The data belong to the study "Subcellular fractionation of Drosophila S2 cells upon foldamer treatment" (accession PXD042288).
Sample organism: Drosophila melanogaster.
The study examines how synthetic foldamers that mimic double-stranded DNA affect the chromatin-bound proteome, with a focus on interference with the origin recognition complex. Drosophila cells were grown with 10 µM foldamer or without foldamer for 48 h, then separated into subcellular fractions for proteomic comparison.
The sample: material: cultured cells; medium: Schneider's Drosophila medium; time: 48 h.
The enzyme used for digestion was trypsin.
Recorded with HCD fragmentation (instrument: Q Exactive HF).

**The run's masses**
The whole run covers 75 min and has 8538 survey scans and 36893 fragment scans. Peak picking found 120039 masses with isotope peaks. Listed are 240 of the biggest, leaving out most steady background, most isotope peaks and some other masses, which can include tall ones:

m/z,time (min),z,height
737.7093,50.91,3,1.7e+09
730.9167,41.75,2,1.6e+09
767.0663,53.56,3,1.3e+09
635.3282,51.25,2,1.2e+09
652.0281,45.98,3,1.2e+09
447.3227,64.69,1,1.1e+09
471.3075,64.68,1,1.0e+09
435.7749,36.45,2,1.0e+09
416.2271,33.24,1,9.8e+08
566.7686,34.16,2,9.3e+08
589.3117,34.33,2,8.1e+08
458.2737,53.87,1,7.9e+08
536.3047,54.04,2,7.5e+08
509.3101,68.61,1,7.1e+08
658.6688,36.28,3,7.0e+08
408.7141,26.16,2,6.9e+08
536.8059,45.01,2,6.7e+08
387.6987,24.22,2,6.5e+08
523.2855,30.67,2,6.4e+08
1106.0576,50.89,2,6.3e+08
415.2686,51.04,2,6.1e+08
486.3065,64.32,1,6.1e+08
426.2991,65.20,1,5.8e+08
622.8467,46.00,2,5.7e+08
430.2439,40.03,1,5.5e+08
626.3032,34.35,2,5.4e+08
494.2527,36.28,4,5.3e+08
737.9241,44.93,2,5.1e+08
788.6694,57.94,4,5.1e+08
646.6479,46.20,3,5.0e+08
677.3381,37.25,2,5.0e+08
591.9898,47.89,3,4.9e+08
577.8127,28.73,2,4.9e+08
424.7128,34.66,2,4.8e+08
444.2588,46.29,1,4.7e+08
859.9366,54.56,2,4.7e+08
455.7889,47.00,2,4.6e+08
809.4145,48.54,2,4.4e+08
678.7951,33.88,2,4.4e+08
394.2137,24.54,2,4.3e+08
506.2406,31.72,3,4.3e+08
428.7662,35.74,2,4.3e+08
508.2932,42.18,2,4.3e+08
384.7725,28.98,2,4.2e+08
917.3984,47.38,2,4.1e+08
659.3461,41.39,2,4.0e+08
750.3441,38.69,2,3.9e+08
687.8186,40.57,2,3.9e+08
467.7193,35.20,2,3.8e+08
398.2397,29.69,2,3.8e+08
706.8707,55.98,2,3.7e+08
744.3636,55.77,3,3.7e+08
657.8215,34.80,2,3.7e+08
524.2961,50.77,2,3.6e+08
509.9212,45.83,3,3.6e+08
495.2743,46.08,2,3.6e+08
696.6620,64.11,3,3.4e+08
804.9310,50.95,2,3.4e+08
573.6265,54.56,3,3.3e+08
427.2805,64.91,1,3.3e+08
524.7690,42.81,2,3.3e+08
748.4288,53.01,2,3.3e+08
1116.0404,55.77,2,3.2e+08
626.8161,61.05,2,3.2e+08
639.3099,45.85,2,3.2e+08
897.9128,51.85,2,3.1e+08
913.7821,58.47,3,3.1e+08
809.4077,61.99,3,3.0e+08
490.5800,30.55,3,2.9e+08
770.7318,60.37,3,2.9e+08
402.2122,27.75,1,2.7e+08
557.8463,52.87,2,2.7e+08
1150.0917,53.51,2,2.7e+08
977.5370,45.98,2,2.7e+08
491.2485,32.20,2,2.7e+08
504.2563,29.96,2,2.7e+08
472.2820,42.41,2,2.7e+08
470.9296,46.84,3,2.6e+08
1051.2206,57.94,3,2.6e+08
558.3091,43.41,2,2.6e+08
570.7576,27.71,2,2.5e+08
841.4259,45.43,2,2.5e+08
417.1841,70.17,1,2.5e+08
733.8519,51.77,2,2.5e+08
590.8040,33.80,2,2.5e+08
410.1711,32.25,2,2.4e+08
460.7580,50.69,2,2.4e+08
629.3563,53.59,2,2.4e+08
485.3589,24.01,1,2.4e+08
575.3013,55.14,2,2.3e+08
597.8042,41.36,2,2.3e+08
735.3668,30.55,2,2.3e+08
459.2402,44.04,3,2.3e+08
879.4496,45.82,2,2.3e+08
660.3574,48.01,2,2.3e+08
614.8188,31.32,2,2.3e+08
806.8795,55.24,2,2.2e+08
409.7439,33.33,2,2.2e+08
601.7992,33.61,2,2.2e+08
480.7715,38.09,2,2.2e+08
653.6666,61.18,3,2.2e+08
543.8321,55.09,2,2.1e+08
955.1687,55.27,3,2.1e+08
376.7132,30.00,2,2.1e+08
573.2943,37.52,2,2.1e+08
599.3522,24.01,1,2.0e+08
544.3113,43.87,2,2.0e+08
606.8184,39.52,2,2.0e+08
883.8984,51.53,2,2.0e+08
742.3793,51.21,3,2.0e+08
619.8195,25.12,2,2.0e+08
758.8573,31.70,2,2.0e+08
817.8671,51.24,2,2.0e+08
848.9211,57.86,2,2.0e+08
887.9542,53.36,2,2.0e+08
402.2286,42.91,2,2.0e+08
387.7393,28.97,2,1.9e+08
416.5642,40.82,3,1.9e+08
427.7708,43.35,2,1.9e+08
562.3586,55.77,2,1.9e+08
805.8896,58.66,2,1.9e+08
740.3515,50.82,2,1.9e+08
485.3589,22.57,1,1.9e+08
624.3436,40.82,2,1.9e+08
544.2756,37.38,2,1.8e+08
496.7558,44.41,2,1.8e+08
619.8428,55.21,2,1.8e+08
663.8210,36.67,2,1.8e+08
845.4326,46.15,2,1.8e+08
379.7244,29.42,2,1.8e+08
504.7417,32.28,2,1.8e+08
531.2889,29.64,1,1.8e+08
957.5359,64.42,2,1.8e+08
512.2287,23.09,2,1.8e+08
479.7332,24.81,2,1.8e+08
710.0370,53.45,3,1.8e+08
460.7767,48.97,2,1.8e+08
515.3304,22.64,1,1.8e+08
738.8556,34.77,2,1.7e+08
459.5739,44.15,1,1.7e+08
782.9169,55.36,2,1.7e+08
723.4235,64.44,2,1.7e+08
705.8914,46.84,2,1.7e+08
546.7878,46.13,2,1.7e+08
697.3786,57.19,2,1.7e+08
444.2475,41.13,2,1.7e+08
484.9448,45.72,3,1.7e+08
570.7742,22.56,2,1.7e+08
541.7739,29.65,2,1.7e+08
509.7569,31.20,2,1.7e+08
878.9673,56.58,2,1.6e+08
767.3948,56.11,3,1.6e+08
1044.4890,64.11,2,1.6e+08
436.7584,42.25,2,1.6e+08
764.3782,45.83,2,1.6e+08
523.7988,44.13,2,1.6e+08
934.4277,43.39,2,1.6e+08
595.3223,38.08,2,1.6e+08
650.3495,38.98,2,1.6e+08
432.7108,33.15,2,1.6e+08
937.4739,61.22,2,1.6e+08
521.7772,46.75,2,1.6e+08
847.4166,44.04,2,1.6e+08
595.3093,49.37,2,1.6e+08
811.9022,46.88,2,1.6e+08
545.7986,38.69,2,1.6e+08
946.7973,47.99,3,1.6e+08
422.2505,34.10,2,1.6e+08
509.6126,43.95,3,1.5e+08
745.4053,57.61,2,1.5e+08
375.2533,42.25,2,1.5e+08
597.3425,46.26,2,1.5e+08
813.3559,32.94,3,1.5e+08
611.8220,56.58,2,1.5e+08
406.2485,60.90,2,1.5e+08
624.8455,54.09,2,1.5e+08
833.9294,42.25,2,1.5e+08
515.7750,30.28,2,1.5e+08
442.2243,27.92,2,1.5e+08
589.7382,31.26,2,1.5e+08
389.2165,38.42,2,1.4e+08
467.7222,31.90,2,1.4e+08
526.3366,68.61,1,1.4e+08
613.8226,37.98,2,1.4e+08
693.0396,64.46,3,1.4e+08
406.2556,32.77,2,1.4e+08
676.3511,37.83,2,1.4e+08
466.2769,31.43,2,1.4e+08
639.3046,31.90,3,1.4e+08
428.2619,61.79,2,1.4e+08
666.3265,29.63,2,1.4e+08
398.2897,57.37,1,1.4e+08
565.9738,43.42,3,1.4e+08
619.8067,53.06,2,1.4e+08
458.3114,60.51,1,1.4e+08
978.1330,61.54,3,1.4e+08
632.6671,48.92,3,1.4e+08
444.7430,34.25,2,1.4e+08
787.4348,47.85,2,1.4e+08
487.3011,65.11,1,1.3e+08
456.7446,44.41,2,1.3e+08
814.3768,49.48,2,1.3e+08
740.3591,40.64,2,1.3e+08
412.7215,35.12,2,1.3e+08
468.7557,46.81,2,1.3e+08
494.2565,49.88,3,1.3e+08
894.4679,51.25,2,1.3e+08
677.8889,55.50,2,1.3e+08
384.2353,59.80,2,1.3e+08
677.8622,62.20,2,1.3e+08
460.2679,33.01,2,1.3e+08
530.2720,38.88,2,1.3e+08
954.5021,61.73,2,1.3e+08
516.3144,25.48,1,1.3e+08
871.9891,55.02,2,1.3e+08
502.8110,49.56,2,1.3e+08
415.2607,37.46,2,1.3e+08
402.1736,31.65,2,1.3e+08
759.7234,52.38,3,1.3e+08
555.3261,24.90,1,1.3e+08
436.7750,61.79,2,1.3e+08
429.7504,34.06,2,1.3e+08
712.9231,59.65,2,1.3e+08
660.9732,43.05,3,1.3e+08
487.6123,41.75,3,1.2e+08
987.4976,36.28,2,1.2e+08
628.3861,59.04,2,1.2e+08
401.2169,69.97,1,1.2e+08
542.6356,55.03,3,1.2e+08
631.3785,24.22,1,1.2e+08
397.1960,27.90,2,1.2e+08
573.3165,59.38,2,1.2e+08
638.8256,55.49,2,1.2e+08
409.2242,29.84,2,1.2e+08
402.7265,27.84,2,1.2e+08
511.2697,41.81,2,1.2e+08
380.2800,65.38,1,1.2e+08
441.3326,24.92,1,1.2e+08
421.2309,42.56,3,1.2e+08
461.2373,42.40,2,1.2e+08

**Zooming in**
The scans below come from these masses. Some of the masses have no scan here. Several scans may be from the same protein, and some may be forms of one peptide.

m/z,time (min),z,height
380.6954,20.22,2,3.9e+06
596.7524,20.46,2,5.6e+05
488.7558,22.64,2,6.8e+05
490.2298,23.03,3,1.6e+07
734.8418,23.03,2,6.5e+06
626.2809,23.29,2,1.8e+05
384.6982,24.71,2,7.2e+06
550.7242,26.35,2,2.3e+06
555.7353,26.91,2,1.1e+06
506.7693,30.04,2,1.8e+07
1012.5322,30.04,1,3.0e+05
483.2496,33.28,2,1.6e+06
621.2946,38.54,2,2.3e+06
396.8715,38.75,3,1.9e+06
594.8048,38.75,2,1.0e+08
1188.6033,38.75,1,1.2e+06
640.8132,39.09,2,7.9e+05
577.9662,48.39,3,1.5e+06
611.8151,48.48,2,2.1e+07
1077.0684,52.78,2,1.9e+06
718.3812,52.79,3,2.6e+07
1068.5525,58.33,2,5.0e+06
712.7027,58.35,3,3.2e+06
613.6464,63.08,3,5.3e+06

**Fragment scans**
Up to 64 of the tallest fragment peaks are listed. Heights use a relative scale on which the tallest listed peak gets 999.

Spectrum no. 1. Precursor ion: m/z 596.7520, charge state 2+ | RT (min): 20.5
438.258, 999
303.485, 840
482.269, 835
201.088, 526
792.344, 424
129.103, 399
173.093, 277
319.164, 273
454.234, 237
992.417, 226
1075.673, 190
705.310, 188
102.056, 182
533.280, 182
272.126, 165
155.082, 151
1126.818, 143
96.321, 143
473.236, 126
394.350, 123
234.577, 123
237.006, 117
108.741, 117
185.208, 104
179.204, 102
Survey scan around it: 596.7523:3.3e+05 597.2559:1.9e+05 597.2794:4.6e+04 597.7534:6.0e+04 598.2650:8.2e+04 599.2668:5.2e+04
Possible sequences:
#1 EAAESEDAAKGD, 90%
Labelled peaks:
| m/z | ion |
|---|---|
| 102.056 | a1 |
| 173.093 | a2 |
| 201.088 | b2 |
| 272.126 | b3 |
| 319.164 | y3 |
| 705.310 | y7 |
| 792.344 | y8 |
| 992.417 | y10 |

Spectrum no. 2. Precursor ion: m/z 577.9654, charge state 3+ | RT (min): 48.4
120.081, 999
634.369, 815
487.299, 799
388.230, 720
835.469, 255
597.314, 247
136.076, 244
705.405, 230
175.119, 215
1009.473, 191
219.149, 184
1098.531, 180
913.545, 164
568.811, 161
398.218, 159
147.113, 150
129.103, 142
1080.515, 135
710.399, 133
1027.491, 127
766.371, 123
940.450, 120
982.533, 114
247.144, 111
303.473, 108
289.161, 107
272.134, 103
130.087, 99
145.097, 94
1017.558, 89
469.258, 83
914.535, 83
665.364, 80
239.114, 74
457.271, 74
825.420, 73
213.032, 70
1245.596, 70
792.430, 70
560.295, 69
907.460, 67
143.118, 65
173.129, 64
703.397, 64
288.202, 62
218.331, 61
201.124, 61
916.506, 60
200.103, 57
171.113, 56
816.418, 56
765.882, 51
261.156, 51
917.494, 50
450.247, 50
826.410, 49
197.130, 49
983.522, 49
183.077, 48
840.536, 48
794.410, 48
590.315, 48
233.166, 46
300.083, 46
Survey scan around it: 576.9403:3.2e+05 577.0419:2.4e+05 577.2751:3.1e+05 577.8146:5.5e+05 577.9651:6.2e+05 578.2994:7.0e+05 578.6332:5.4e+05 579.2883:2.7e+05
Possible sequences:
#1 FLHAQIDDSAFVVNR, 99%
Labelled peaks:
| m/z | ion |
|---|---|
| 120.081 | imm. F |
| 175.119 | y1 |
| 200.103 | int AQ |
| 219.149 | int FV-CO |
| 233.166 | a2 |
| 247.144 | int FV |
| 261.156 | b2 |
| 272.134 | y2-NH3 |
| 289.161 | y2 |
| 388.230 | y3 |
| 398.218 | b3 |
| 450.247 | int LHAQ |
| 469.258 | b4 |
| 487.299 | y4 |
| 597.314 | b5 |
| 634.369 | y5 |
| 705.405 | y6 |
| 710.399 | b6 |
| 792.430 | y7 |
| 825.420 | b7 |
| 907.460 | y8 |
| 940.450 | b8 |
| 1009.473 | b9-H2O |
| 1027.491 | b9 |
| 1080.515 | b10-H2O |
| 1098.531 | b10 |
| 1245.596 | b11 |

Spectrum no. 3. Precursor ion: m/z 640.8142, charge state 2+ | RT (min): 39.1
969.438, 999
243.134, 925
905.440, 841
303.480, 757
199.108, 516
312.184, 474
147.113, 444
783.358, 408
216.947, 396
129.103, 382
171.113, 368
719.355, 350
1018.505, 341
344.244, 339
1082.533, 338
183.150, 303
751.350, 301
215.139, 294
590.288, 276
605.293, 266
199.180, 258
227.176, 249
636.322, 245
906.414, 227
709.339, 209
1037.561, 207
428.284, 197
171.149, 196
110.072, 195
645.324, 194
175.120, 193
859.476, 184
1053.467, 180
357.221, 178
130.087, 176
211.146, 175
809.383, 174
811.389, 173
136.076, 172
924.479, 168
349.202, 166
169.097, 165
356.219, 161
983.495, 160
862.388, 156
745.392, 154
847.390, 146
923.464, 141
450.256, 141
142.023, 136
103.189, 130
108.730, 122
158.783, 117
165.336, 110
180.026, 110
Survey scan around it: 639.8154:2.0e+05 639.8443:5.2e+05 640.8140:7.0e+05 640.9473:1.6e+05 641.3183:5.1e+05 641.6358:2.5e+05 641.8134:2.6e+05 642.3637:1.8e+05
Possible sequences:
#1 TPIWM[+15.9949]DATTTK, 99%
Labelled peaks:
| m/z | ion |
|---|---|
| 129.103 | y1-H2O |
| 130.087 | y1-NH3 |
| 147.113 | y1 |
| 171.113 | a2 |
| 199.108 | b2 |
| 450.256 | y4 |
| 590.288 | y10(2+) |
| 636.322 | y6 |
| 719.355 | y7-CH4SO |
| 783.358 | y7 |
| 905.440 | y8-CH4SO |
| 969.438 | y8 |
| 1082.533 | y9 |

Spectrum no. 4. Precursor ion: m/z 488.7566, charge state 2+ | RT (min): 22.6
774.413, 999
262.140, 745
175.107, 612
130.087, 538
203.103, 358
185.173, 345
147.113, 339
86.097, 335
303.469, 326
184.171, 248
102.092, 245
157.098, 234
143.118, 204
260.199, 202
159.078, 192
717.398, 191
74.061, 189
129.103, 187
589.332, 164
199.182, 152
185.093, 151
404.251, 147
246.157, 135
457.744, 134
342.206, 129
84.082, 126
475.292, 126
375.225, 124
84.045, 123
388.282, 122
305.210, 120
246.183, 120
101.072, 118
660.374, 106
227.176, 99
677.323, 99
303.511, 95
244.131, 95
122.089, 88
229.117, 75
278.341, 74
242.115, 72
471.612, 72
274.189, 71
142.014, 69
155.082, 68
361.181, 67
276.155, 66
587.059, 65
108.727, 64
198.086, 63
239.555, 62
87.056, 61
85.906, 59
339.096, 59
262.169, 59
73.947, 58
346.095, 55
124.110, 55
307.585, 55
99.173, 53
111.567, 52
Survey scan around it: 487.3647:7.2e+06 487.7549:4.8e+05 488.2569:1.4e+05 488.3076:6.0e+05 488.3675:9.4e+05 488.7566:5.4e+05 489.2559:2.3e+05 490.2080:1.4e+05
Possible sequences:
#1 TTGGANAGSIK, 99%
Labelled peaks:
| m/z | ion |
|---|---|
| 74.061 | a1 |
| 84.082 | imm. K-NH3 |
| 86.097 | imm. L/I |
| 87.056 | imm. N |
| 129.103 | y1-H2O |
| 130.087 | y1-NH3 |
| 147.113 | y1 |
| 159.078 | int TG |
| 175.107 | a2 |
| 185.093 | b2-H2O |
| 203.103 | b2 |
| 242.115 | b3-H2O |
| 260.199 | y2 |
| 404.251 | y4 |
| 475.292 | y5 |
| 589.332 | y6 |
| 660.374 | y7 |
| 717.398 | y8 |
| 774.413 | y9 |

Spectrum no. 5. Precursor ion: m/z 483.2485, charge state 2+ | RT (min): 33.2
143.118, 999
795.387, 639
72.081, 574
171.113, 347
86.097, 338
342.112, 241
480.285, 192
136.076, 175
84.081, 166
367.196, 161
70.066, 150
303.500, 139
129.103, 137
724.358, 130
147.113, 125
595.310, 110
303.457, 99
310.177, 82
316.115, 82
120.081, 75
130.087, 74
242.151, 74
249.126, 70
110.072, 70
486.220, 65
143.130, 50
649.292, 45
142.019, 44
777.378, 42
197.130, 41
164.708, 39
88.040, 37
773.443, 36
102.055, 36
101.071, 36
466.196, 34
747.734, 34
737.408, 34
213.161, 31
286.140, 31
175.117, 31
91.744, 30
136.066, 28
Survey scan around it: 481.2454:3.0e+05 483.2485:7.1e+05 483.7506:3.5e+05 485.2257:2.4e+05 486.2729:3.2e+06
Possible sequences:
#1 AVAEDLGYK, 90%
Labelled peaks:
| m/z | ion |
|---|---|
| 72.081 | imm. V |
| 84.081 | imm. K-NH3 |
| 86.097 | imm. L/I |
| 88.040 | imm. D |
| 102.055 | imm. E |
| 129.103 | y1-H2O |
| 130.087 | y1-NH3 |
| 136.076 | imm. Y |
| 143.118 | a2 |
| 147.113 | y1 |
| 171.113 | b2 |
| 242.151 | b3 |
| 286.140 | int DLG |
| 310.177 | y2 |
| 316.115 | int AED |
| 367.196 | y3 |
| 480.285 | y4 |
| 486.220 | b5 |
| 595.310 | y5 |
| 724.358 | y6 |
| 777.378 | y7-H2O |
| 795.387 | y7 |

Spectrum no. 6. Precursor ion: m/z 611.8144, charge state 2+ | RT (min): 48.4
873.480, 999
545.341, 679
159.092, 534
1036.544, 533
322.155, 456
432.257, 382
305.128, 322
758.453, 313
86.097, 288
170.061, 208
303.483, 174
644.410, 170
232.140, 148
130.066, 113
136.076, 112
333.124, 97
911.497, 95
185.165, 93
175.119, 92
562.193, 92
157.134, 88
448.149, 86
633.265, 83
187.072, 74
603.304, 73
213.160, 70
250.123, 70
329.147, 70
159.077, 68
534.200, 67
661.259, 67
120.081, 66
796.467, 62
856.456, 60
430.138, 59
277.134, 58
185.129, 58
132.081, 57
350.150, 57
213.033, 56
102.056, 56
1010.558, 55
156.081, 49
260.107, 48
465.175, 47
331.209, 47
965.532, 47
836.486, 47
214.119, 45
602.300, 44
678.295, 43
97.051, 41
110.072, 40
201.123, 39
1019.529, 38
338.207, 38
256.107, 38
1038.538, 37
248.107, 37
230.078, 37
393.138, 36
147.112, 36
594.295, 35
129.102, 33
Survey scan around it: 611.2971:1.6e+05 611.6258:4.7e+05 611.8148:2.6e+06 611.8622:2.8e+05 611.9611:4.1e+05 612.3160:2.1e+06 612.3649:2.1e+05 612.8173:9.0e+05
Possible sequences:
#1 WYDNVITVGR, 99%
Labelled peaks:
| m/z | ion |
|---|---|
| 86.097 | imm. L/I |
| 136.076 | imm. Y |
| 159.092 | imm. W |
| 175.119 | y1 |
| 185.165 | int VI-CO |
| 201.123 | int TV |
| 213.160 | int VI |
| 214.119 | int NV |
| 230.078 | int DN |
| 232.140 | y2 |
| 322.155 | a2 |
| 329.147 | int DNV |
| 331.209 | y3 |
| 350.150 | b2 |
| 393.138 | int YDN |
| 432.257 | y4 |
| 465.175 | b3 |
| 545.341 | y5 |
| 562.193 | b4-NH3 |
| 603.304 | prec-NH3(2+) |
| 644.410 | y6 |
| 661.259 | b5-NH3 |
| 678.295 | b5 |
| 758.453 | y7 |
| 856.456 | y8-NH3 |
| 873.480 | y8 |
| 1036.544 | y9 |

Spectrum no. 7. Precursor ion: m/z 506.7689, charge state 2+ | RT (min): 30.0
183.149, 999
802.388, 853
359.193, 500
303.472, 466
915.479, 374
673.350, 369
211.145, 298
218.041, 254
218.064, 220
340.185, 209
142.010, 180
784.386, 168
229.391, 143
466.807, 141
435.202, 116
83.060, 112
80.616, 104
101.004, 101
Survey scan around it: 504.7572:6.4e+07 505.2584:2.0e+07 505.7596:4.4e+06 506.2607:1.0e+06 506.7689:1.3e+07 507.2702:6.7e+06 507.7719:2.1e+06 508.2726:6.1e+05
Possible sequences:
#1 PIEVNTPDK, 99%
Labelled peaks:
| m/z | ion |
|---|---|
| 183.149 | a2 |
| 211.145 | b2 |
| 340.185 | b3 |
| 359.193 | y3 |
| 673.350 | y6 |
| 784.386 | y7-H2O |
| 802.388 | y7 |
| 915.479 | y8 |

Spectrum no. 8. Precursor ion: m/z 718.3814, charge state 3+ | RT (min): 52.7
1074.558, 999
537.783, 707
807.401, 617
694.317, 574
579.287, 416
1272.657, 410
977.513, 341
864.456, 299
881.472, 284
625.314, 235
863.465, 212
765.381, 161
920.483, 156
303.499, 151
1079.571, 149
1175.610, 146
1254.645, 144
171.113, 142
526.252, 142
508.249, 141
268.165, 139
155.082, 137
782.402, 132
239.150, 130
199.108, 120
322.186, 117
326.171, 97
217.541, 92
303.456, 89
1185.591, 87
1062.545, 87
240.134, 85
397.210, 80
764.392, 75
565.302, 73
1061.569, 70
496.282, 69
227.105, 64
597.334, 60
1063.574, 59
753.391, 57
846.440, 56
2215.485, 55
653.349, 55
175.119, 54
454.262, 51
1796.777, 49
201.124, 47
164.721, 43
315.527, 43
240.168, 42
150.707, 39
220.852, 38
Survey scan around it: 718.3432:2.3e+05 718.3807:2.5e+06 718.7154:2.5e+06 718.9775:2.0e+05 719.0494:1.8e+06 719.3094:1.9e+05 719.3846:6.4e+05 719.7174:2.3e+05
Possible sequences:
#1 QKPEVAEVPTPGILDAGEFR, 99%
Labelled peaks:
| m/z | ion |
|---|---|
| 155.082 | int PG |
| 171.113 | int VA |
| 175.119 | y1 |
| 199.108 | int PT |
| 239.150 | b2-H2O |
| 240.134 | b2-NH3 |
| 268.165 | int PGI |
| 322.186 | y2 |
| 326.171 | int PEV |
| 397.210 | int PEVA |
| 454.262 | int KPEV |
| 508.249 | y4 |
| 526.252 | int PEVAE |
| 537.783 | y10(2+) |
| 565.302 | b5-NH3 |
| 579.287 | y5 |
| 625.314 | int PEVAEV |
| 694.317 | y6 |
| 764.392 | b7-H2O |
| 765.381 | b7-NH3 |
| 782.402 | b7 |
| 807.401 | y7 |
| 863.465 | b8-H2O |
| 864.456 | b8-NH3 |
| 881.472 | b8 |
| 920.483 | y8 |
| 977.513 | y9 |
| 1061.569 | b10-H2O |
| 1062.545 | b10-NH3 |
| 1074.558 | y10 |
| 1079.571 | b10 |
| 1175.610 | y11 |
| 1254.645 | y12-H2O |
| 1272.657 | y12 |

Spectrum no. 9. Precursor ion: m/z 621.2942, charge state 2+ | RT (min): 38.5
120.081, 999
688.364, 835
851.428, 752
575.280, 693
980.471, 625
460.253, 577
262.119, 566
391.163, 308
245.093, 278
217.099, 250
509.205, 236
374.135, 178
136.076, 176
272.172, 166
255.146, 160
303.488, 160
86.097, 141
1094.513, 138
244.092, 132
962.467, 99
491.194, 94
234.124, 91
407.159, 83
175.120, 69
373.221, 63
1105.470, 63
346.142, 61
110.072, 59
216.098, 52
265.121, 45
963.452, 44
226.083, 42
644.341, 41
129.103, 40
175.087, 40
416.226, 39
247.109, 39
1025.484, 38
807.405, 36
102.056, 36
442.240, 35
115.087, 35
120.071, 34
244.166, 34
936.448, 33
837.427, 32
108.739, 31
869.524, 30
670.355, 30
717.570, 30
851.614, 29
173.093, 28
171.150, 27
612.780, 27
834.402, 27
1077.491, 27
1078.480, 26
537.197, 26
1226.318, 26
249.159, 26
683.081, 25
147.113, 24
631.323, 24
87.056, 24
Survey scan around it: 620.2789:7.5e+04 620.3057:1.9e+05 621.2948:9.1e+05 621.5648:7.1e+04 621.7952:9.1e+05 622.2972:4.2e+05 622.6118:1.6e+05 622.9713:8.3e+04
Possible sequences:
#1 FNEYLDSTPR, 99%
Labelled peaks:
| m/z | ion |
|---|---|
| 86.097 | imm. L/I |
| 87.056 | imm. N |
| 102.056 | imm. E |
| 120.081 | imm. F |
| 136.076 | imm. Y |
| 175.120 | y1 |
| 216.098 | int NE-CO |
| 226.083 | int NE-H2O |
| 234.124 | a2 |
| 244.092 | int NE |
| 245.093 | b2-NH3 |
| 255.146 | y2-NH3 |
| 262.119 | b2 |
| 272.172 | y2 |
| 373.221 | y3 |
| 374.135 | b3-NH3 |
| 391.163 | b3 |
| 407.159 | int NEY |
| 442.240 | y4-H2O |
| 460.253 | y4 |
| 537.197 | b4-NH3 |
| 575.280 | y5 |
| 612.780 | prec-NH3(2+) |
| 670.355 | y6-H2O |
| 688.364 | y6 |
| 834.402 | y7-NH3 |
| 851.428 | y7 |
| 962.467 | y8-H2O |
| 963.452 | y8-NH3 |
| 980.471 | y8 |
| 1077.491 | y9-NH3 |
| 1094.513 | y9 |

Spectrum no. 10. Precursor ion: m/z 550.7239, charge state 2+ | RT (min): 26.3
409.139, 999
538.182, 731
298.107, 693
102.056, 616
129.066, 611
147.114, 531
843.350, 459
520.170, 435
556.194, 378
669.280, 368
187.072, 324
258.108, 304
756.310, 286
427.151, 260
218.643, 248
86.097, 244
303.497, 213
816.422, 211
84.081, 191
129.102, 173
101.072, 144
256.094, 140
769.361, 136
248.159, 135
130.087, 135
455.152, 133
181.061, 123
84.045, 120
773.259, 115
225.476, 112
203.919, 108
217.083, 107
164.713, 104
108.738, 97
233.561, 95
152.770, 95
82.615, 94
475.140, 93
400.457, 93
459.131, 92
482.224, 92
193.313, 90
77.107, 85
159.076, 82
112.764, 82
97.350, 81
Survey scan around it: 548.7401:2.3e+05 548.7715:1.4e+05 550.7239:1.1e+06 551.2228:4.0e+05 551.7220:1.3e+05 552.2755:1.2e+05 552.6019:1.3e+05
Possible sequences:
#1 AGESSLEEC[+47.9847]K, 40%
Labelled peaks:
| m/z | ion |
|---|---|
| 84.045 | imm. E-H2O |
| 84.081 | imm. K-NH3 |
| 86.097 | imm. L/I |
| 101.072 | a2 |
| 102.056 | imm. E |
| 129.066 | b2 |
| 129.102 | y1-H2O |
| 130.087 | y1-NH3 |
| 147.114 | y1 |
| 159.076 | int GE-CO |
| 187.072 | int GE |
| 217.083 | int ES |
| 258.108 | b3 |
| 298.107 | y2 |
| 409.139 | y3-H2O |
| 427.151 | y3 |
| 538.182 | y4-H2O |
| 556.194 | y4 |
| 669.280 | y5 |
| 756.310 | y6 |
| 843.350 | y7 |

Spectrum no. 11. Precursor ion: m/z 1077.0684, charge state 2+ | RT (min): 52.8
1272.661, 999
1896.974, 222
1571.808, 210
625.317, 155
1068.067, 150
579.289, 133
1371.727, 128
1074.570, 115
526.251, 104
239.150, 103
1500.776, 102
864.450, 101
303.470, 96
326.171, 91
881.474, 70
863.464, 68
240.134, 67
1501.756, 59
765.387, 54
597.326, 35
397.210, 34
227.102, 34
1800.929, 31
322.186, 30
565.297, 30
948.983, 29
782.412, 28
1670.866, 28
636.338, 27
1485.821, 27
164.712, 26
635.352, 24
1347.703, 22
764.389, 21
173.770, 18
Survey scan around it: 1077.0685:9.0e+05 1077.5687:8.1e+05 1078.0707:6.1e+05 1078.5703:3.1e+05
Same neutral mass as scan 8, in a different charge state and at about the same time. The peaks in common include that scan's b7, b8, y2, y5, y10 and y12.
Possible sequences:
#1 QKPEVAEVPTPGILDAGEFR, 90%
Labelled peaks:
| m/z | ion |
|---|---|
| 227.102 | int PE |
| 239.150 | b2-H2O |
| 240.134 | b2-NH3 |
| 322.186 | y2 |
| 326.171 | int PEV |
| 397.210 | int PEVA |
| 526.251 | int PEVAE |
| 565.297 | b5-NH3 |
| 579.289 | y5 |
| 625.317 | int PEVAEV |
| 635.352 | b6-H2O |
| 636.338 | b6-NH3 |
| 764.389 | b7-H2O |
| 765.387 | b7-NH3 |
| 782.412 | b7 |
| 863.464 | b8-H2O |
| 864.450 | b8-NH3 |
| 881.474 | b8 |
| 948.983 | y18(2+) |
| 1068.067 | prec-H2O(2+) |
| 1074.570 | y10 |
| 1272.661 | y12 |
| 1371.727 | y13 |
| 1500.776 | y14 |
| 1571.808 | y15 |
| 1670.866 | y16 |
| 1896.974 | y18 |

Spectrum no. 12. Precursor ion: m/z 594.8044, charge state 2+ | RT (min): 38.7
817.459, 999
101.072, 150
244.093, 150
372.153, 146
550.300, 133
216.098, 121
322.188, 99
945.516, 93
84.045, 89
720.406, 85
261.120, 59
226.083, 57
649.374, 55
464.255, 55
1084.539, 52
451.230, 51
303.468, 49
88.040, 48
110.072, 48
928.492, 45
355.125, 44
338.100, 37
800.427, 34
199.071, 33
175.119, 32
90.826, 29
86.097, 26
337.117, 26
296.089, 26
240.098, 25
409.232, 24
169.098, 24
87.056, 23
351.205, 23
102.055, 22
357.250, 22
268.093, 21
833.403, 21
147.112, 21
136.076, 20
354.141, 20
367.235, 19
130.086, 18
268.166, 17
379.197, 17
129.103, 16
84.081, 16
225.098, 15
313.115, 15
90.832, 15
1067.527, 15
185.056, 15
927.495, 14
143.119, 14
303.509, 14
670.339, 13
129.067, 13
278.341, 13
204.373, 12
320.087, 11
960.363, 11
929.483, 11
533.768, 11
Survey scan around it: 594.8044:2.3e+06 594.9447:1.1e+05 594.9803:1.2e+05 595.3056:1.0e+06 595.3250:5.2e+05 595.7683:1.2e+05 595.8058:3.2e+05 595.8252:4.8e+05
Possible sequences:
#1 NEQPAVVEFR, 99%
Labelled peaks:
| m/z | ion |
|---|---|
| 84.045 | imm. E-H2O |
| 87.056 | a1 |
| 101.072 | imm. Q |
| 102.055 | imm. E |
| 169.098 | int PA |
| 175.119 | y1 |
| 216.098 | a2 |
| 226.083 | b2-H2O |
| 244.093 | b2 |
| 268.166 | int PAV |
| 322.188 | y2 |
| 354.141 | b3-H2O |
| 355.125 | b3-NH3 |
| 367.235 | int PAVV |
| 372.153 | b3 |
| 409.232 | y7(2+) |
| 451.230 | y3 |
| 464.255 | y8-H2O(2+) |
| 550.300 | y4 |
| 649.374 | y5 |
| 720.406 | y6 |
| 800.427 | y7-NH3 |
| 817.459 | y7 |
| 928.492 | y8-NH3 |
| 945.516 | y8 |

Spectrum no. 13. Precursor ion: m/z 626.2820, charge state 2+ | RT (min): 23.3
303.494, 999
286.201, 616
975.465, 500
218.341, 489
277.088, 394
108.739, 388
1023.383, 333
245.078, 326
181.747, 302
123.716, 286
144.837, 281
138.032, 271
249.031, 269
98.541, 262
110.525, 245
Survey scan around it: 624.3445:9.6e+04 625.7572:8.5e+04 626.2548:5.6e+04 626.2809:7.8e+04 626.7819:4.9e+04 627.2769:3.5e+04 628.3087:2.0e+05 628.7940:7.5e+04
Possible sequences: no confident match

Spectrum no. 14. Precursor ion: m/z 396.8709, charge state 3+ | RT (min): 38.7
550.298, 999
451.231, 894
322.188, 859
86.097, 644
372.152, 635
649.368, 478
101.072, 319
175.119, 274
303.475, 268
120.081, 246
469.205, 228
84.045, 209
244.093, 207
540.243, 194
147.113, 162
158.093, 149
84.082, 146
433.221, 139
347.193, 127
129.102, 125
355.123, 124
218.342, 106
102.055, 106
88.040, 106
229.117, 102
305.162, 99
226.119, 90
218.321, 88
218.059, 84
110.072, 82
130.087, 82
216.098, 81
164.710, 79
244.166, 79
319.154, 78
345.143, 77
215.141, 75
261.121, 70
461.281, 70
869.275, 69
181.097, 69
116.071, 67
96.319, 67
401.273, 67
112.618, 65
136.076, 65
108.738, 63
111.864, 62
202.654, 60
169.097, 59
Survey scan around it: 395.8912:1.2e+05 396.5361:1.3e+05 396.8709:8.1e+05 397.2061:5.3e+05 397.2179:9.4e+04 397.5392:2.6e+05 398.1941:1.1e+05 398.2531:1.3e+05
Same neutral mass as scan 12, at another charge and at about the same time. The peaks in common include that scan's b2, b3, y1, y2, y3, y4 and y5.
Possible sequences:
#1 NEQPAVVEFR, 99%
Labelled peaks:
| m/z | ion |
|---|---|
| 84.045 | imm. E-H2O |
| 101.072 | imm. Q |
| 102.055 | imm. E |
| 120.081 | imm. F |
| 158.093 | y1-NH3 |
| 169.097 | int PA |
| 175.119 | y1 |
| 216.098 | a2 |
| 226.119 | y3(2+) |
| 229.117 | int VE |
| 244.093 | b2 |
| 305.162 | y2-NH3 |
| 322.188 | y2 |
| 355.123 | b3-NH3 |
| 372.152 | b3 |
| 433.221 | y3-H2O |
| 451.231 | y3 |
| 469.205 | b4 |
| 540.243 | b5 |
| 550.298 | y4 |
| 649.368 | y5 |

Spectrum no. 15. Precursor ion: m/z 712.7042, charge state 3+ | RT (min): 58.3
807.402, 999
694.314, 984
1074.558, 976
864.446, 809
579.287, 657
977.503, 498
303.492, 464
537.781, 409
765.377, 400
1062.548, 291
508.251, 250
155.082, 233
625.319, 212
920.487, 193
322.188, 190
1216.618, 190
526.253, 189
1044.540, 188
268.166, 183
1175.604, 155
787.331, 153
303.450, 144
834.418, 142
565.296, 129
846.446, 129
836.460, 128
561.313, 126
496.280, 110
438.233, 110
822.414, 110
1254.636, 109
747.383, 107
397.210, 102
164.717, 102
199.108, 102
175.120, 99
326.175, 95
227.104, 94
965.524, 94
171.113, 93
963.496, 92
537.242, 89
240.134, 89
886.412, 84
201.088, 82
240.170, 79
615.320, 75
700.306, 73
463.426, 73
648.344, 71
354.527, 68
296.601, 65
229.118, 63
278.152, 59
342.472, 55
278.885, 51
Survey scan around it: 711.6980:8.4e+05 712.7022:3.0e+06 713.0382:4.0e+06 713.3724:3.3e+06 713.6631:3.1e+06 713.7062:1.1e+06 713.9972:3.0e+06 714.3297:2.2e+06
Compared with scan 11, this peptide measures about 17.03 Da lighter. Shared peaks include that scan's y2, y5 and y10. Shifted by that mass: that scan's b7 to 765.377, b8 to 864.446.
Possible sequences:
#1 [-17.0265]-QKPEVAEVPTPGILDAGEFR, 99%
Labelled peaks:
| m/z | ion |
|---|---|
| 155.082 | int PG |
| 171.113 | int VA |
| 175.120 | y1 |
| 199.108 | int PT |
| 201.088 | int AE |
| 227.104 | int PE |
| 229.118 | int EV |
| 240.134 | b2 |
| 268.166 | int PGI |
| 322.188 | y2 |
| 397.210 | int PEVA |
| 496.280 | int PGILD |
| 508.251 | y4 |
| 526.253 | int PEVAE |
| 537.781 | y10(2+) |
| 565.296 | b5 |
| 579.287 | y5 |
| 625.319 | int PEVAEV |
| 694.314 | y6 |
| 765.377 | b7 |
| 807.402 | y7 |
| 864.446 | b8 |
| 920.487 | y8 |
| 977.503 | y9 |
| 1044.540 | b10-H2O |
| 1062.548 | b10 |
| 1074.558 | y10 |
| 1175.604 | y11 |
| 1216.618 | b12 |
| 1254.636 | y12-H2O |

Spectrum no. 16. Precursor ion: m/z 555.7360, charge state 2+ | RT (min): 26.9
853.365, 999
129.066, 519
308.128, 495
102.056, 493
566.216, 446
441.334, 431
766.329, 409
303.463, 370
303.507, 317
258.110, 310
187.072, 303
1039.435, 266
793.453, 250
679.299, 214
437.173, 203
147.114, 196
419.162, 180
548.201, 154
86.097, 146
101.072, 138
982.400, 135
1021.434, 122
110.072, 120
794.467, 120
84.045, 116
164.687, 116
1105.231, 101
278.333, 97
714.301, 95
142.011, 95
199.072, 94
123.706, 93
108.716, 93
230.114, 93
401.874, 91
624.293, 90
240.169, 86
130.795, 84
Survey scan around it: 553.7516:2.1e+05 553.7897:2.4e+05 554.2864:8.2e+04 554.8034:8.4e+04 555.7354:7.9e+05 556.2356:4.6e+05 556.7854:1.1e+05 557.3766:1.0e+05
Possible sequences:
#1 AGESSLEEC[+58.0055]K, 90%
Labelled peaks:
| m/z | ion |
|---|---|
| 84.045 | imm. E-H2O |
| 86.097 | imm. L/I |
| 101.072 | a2 |
| 102.056 | imm. E |
| 129.066 | b2 |
| 147.114 | y1 |
| 187.072 | int GE |
| 230.114 | a3 |
| 258.110 | b3 |
| 308.128 | y2 |
| 419.162 | y3-H2O |
| 437.173 | y3 |
| 548.201 | y4-H2O |
| 566.216 | y4 |
| 679.299 | y5 |
| 766.329 | y6 |
| 853.365 | y7 |
| 982.400 | y8 |
| 1039.435 | y9 |

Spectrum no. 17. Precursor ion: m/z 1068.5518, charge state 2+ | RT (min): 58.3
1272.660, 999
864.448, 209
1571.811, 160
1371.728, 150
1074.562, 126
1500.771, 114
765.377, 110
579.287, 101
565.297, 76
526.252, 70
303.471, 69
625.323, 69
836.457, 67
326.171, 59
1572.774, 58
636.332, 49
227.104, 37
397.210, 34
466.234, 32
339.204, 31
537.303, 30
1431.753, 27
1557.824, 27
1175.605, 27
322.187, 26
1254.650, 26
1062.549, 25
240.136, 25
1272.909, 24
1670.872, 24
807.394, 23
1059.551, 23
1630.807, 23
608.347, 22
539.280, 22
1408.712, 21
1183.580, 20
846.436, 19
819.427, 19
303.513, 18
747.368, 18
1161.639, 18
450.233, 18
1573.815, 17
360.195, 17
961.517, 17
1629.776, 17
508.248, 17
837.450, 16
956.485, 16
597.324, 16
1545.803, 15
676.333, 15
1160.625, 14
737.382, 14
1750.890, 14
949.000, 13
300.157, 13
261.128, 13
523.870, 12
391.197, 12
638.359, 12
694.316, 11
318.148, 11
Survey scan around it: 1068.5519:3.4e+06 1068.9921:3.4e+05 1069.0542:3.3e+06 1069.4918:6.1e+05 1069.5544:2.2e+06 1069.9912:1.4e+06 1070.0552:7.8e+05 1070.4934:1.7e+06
Same neutral mass as scan 15, in a different charge state and at about the same time. Shared peaks include scan 15's b10, y2, y4, y5, y6, y7, y10 and y11.
Possible sequences:
#1 [-17.0265]-QKPEVAEVPTPGILDAGEFR, 99%
Labelled peaks:
| m/z | ion |
|---|---|
| 227.104 | int PE |
| 240.136 | b2 |
| 300.157 | int EVA |
| 322.187 | y2 |
| 326.171 | int PEV |
| 397.210 | int PEVA |
| 466.234 | b4 |
| 508.248 | y4 |
| 526.252 | int PEVAE |
| 537.303 | a5 |
| 565.297 | b5 |
| 579.287 | y5 |
| 625.323 | int PEVAEV |
| 636.332 | b6 |
| 694.316 | y6 |
| 737.382 | a7 |
| 747.368 | b7-H2O |
| 765.377 | b7 |
| 807.394 | y7 |
| 836.457 | a8 |
| 846.436 | b8-H2O |
| 864.448 | b8 |
| 949.000 | y18(2+) |
| 961.517 | b9 |
| 1059.551 | prec-H2O(2+) |
| 1062.549 | b10 |
| 1074.562 | y10 |
| 1175.605 | y11 |
| 1254.650 | y12-H2O |
| 1272.660 | y12 |
| 1371.728 | y13 |
| 1500.771 | y14 |
| 1557.824 | b15 |
| 1571.811 | y15 |
| 1670.872 | y16 |

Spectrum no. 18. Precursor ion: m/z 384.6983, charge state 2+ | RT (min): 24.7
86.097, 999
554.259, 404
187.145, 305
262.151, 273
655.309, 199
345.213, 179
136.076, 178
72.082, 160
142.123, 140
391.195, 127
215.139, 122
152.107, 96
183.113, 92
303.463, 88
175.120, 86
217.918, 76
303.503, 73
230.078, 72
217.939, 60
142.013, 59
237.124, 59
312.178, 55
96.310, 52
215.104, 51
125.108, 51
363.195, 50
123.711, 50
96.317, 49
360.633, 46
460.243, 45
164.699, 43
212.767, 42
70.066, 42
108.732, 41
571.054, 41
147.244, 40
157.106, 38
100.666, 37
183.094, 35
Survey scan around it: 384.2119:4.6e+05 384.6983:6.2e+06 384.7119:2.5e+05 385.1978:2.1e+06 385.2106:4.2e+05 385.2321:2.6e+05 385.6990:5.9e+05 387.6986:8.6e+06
Possible sequences: unassigned

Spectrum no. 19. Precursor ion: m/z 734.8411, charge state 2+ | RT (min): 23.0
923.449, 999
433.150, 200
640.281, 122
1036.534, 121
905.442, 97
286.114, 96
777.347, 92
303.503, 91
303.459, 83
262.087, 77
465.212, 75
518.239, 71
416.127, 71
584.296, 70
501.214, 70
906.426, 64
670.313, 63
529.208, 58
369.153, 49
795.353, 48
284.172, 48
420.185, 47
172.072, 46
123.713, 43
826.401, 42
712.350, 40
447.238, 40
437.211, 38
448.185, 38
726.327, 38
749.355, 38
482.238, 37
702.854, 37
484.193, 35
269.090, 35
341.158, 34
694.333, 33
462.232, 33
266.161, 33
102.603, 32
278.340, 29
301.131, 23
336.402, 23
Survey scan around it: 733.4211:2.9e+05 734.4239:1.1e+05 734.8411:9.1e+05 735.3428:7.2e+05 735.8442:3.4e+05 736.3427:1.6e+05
Possible sequences:
#1 GNNM[+15.9949]IPNQHYHK, 99%
Labelled peaks:
| m/z | ion |
|---|---|
| 172.072 | b2 |
| 262.087 | int NM[+15.9949] |
| 266.161 | y2-H2O |
| 269.090 | b3-NH3 |
| 284.172 | y2 |
| 286.114 | b3 |
| 301.131 | int HY |
| 369.153 | b4-CH4SO |
| 416.127 | b4-NH3 |
| 433.150 | b4 |
| 447.238 | y3 |
| 462.232 | y7(2+) |
| 482.238 | b5-CH4SO |
| 529.208 | b5-NH3 |
| 584.296 | y4 |
| 640.281 | int PNQHY |
| 712.350 | y5 |
| 726.327 | prec-NH3(2+) |
| 777.347 | int PNQHYH |
| 826.401 | y6 |
| 906.426 | y7-NH3 |
| 923.449 | y7 |
| 1036.534 | y8 |

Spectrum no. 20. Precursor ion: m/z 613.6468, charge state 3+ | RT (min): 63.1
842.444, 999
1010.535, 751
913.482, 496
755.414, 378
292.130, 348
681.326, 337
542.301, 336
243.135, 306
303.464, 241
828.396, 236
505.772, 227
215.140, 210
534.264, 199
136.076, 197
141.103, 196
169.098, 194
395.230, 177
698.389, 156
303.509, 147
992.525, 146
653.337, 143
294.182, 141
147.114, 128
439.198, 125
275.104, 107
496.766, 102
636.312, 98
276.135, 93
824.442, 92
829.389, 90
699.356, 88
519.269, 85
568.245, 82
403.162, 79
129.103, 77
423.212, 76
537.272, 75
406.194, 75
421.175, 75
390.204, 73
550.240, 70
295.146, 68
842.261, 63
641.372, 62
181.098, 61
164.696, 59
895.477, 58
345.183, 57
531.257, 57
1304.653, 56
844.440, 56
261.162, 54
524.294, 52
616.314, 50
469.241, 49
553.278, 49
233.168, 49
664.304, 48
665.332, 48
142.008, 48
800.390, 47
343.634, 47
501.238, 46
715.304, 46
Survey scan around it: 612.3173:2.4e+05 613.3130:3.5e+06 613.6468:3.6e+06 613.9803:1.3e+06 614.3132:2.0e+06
Possible sequences:
#1 LEYQFFPASGGVFTFK via the M+1 peak, 99%
Labelled peaks:
| m/z | ion |
|---|---|
| 129.103 | y1-H2O |
| 136.076 | imm. Y |
| 141.103 | int PA-CO |
| 147.114 | y1 |
| 169.098 | int PA |
| 215.140 | a2 |
| 243.135 | b2 |
| 276.135 | int QF |
| 292.130 | int YQ |
| 294.182 | y2 |
| 295.146 | int FF |
| 395.230 | y3 |
| 403.162 | int EYQ-H2O |
| 406.194 | b3 |
| 421.175 | int EYQ |
| 439.198 | int YQF |
| 469.241 | int PASGGV |
| 496.766 | y10-H2O(2+) |
| 505.772 | y10(2+) |
| 524.294 | y4-H2O |
| 534.264 | b4 |
| 542.301 | y4 |
| 568.245 | int EYQF |
| 641.372 | y5 |
| 653.337 | a5 |
| 664.304 | b5-NH3 |
| 681.326 | b5 |
| 698.389 | y6 |
| 755.414 | y7 |
| 824.442 | y8-H2O |
| 828.396 | b6 |
| 842.444 | y8 |
| 895.477 | y9-H2O |
| 913.482 | y9 |
| 992.525 | y10-H2O |
| 1010.535 | y10 |

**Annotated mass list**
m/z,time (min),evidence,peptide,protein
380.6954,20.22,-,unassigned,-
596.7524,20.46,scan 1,EAAESEDAAKGD,RpL13
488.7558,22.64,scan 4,TTGGANAGSIK,Xylulose kinase (Q9VEQ0)
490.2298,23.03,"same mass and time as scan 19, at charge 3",GNNM[+15.9949]IPNQHYHK,RpL13
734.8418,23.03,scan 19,GNNM[+15.9949]IPNQHYHK,RpL13
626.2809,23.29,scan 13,unassigned,-
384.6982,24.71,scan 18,unassigned,-
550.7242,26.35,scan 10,AGESSLEEC[+47.9847]K (only a guess),"RpL13, if the peptide is right"
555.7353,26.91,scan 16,AGESSLEEC[+58.0055]K,RpL13
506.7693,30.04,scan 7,PIEVNTPDK,LD46156p (Q8MR08)
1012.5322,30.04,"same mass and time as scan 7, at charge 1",PIEVNTPDK,LD46156p (Q8MR08)
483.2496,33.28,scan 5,AVAEDLGYK,Xylulose kinase (Q9VEQ0)
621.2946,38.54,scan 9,FNEYLDSTPR,Xylulose kinase (Q9VEQ0)
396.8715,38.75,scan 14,NEQPAVVEFR,RpL13
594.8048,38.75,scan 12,NEQPAVVEFR,RpL13
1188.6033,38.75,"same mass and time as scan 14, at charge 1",NEQPAVVEFR,RpL13
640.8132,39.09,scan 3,TPIWM[+15.9949]DATTTK,Xylulose kinase (Q9VEQ0)
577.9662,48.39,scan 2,FLHAQIDDSAFVVNR,Xylulose kinase (Q9VEQ0)
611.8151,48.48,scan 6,WYDNVITVGR,LD46156p (Q8MR08)
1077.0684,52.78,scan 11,QKPEVAEVPTPGILDAGEFR,LD46156p (Q8MR08)
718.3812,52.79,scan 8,QKPEVAEVPTPGILDAGEFR,LD46156p (Q8MR08)
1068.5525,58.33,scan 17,[-17.0265]-QKPEVAEVPTPGILDAGEFR,LD46156p (Q8MR08)
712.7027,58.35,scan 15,[-17.0265]-QKPEVAEVPTPGILDAGEFR,LD46156p (Q8MR08)
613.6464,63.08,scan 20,LEYQFFPASGGVFTFK via the M+1 peak,LD46156p (Q8MR08)

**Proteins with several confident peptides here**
- Scans 1, 12, 14, 16 and 19: 4 peptides of Large ribosomal subunit protein eL13 (RpL13, P41126). These scans cover residues 4-15, 135-144, 158-167 and 201-212 of its 218 residues. Scan 10 may belong here too.
- Scans 2, 3, 4, 5 and 9: 5 peptides of Xylulose kinase (Dmel\CG3534, Q9VEQ0). These scans cover residues 49-59, 121-146, 360-369 and 432-440 of its 552 residues.
- Scans 6, 7, 8, 11, 15, 17 and 20: 4 peptides of LD46156p (CG10527, Q8MR08). These scans cover residues 14-38, 79-98 and 104-113 of its 308 residues.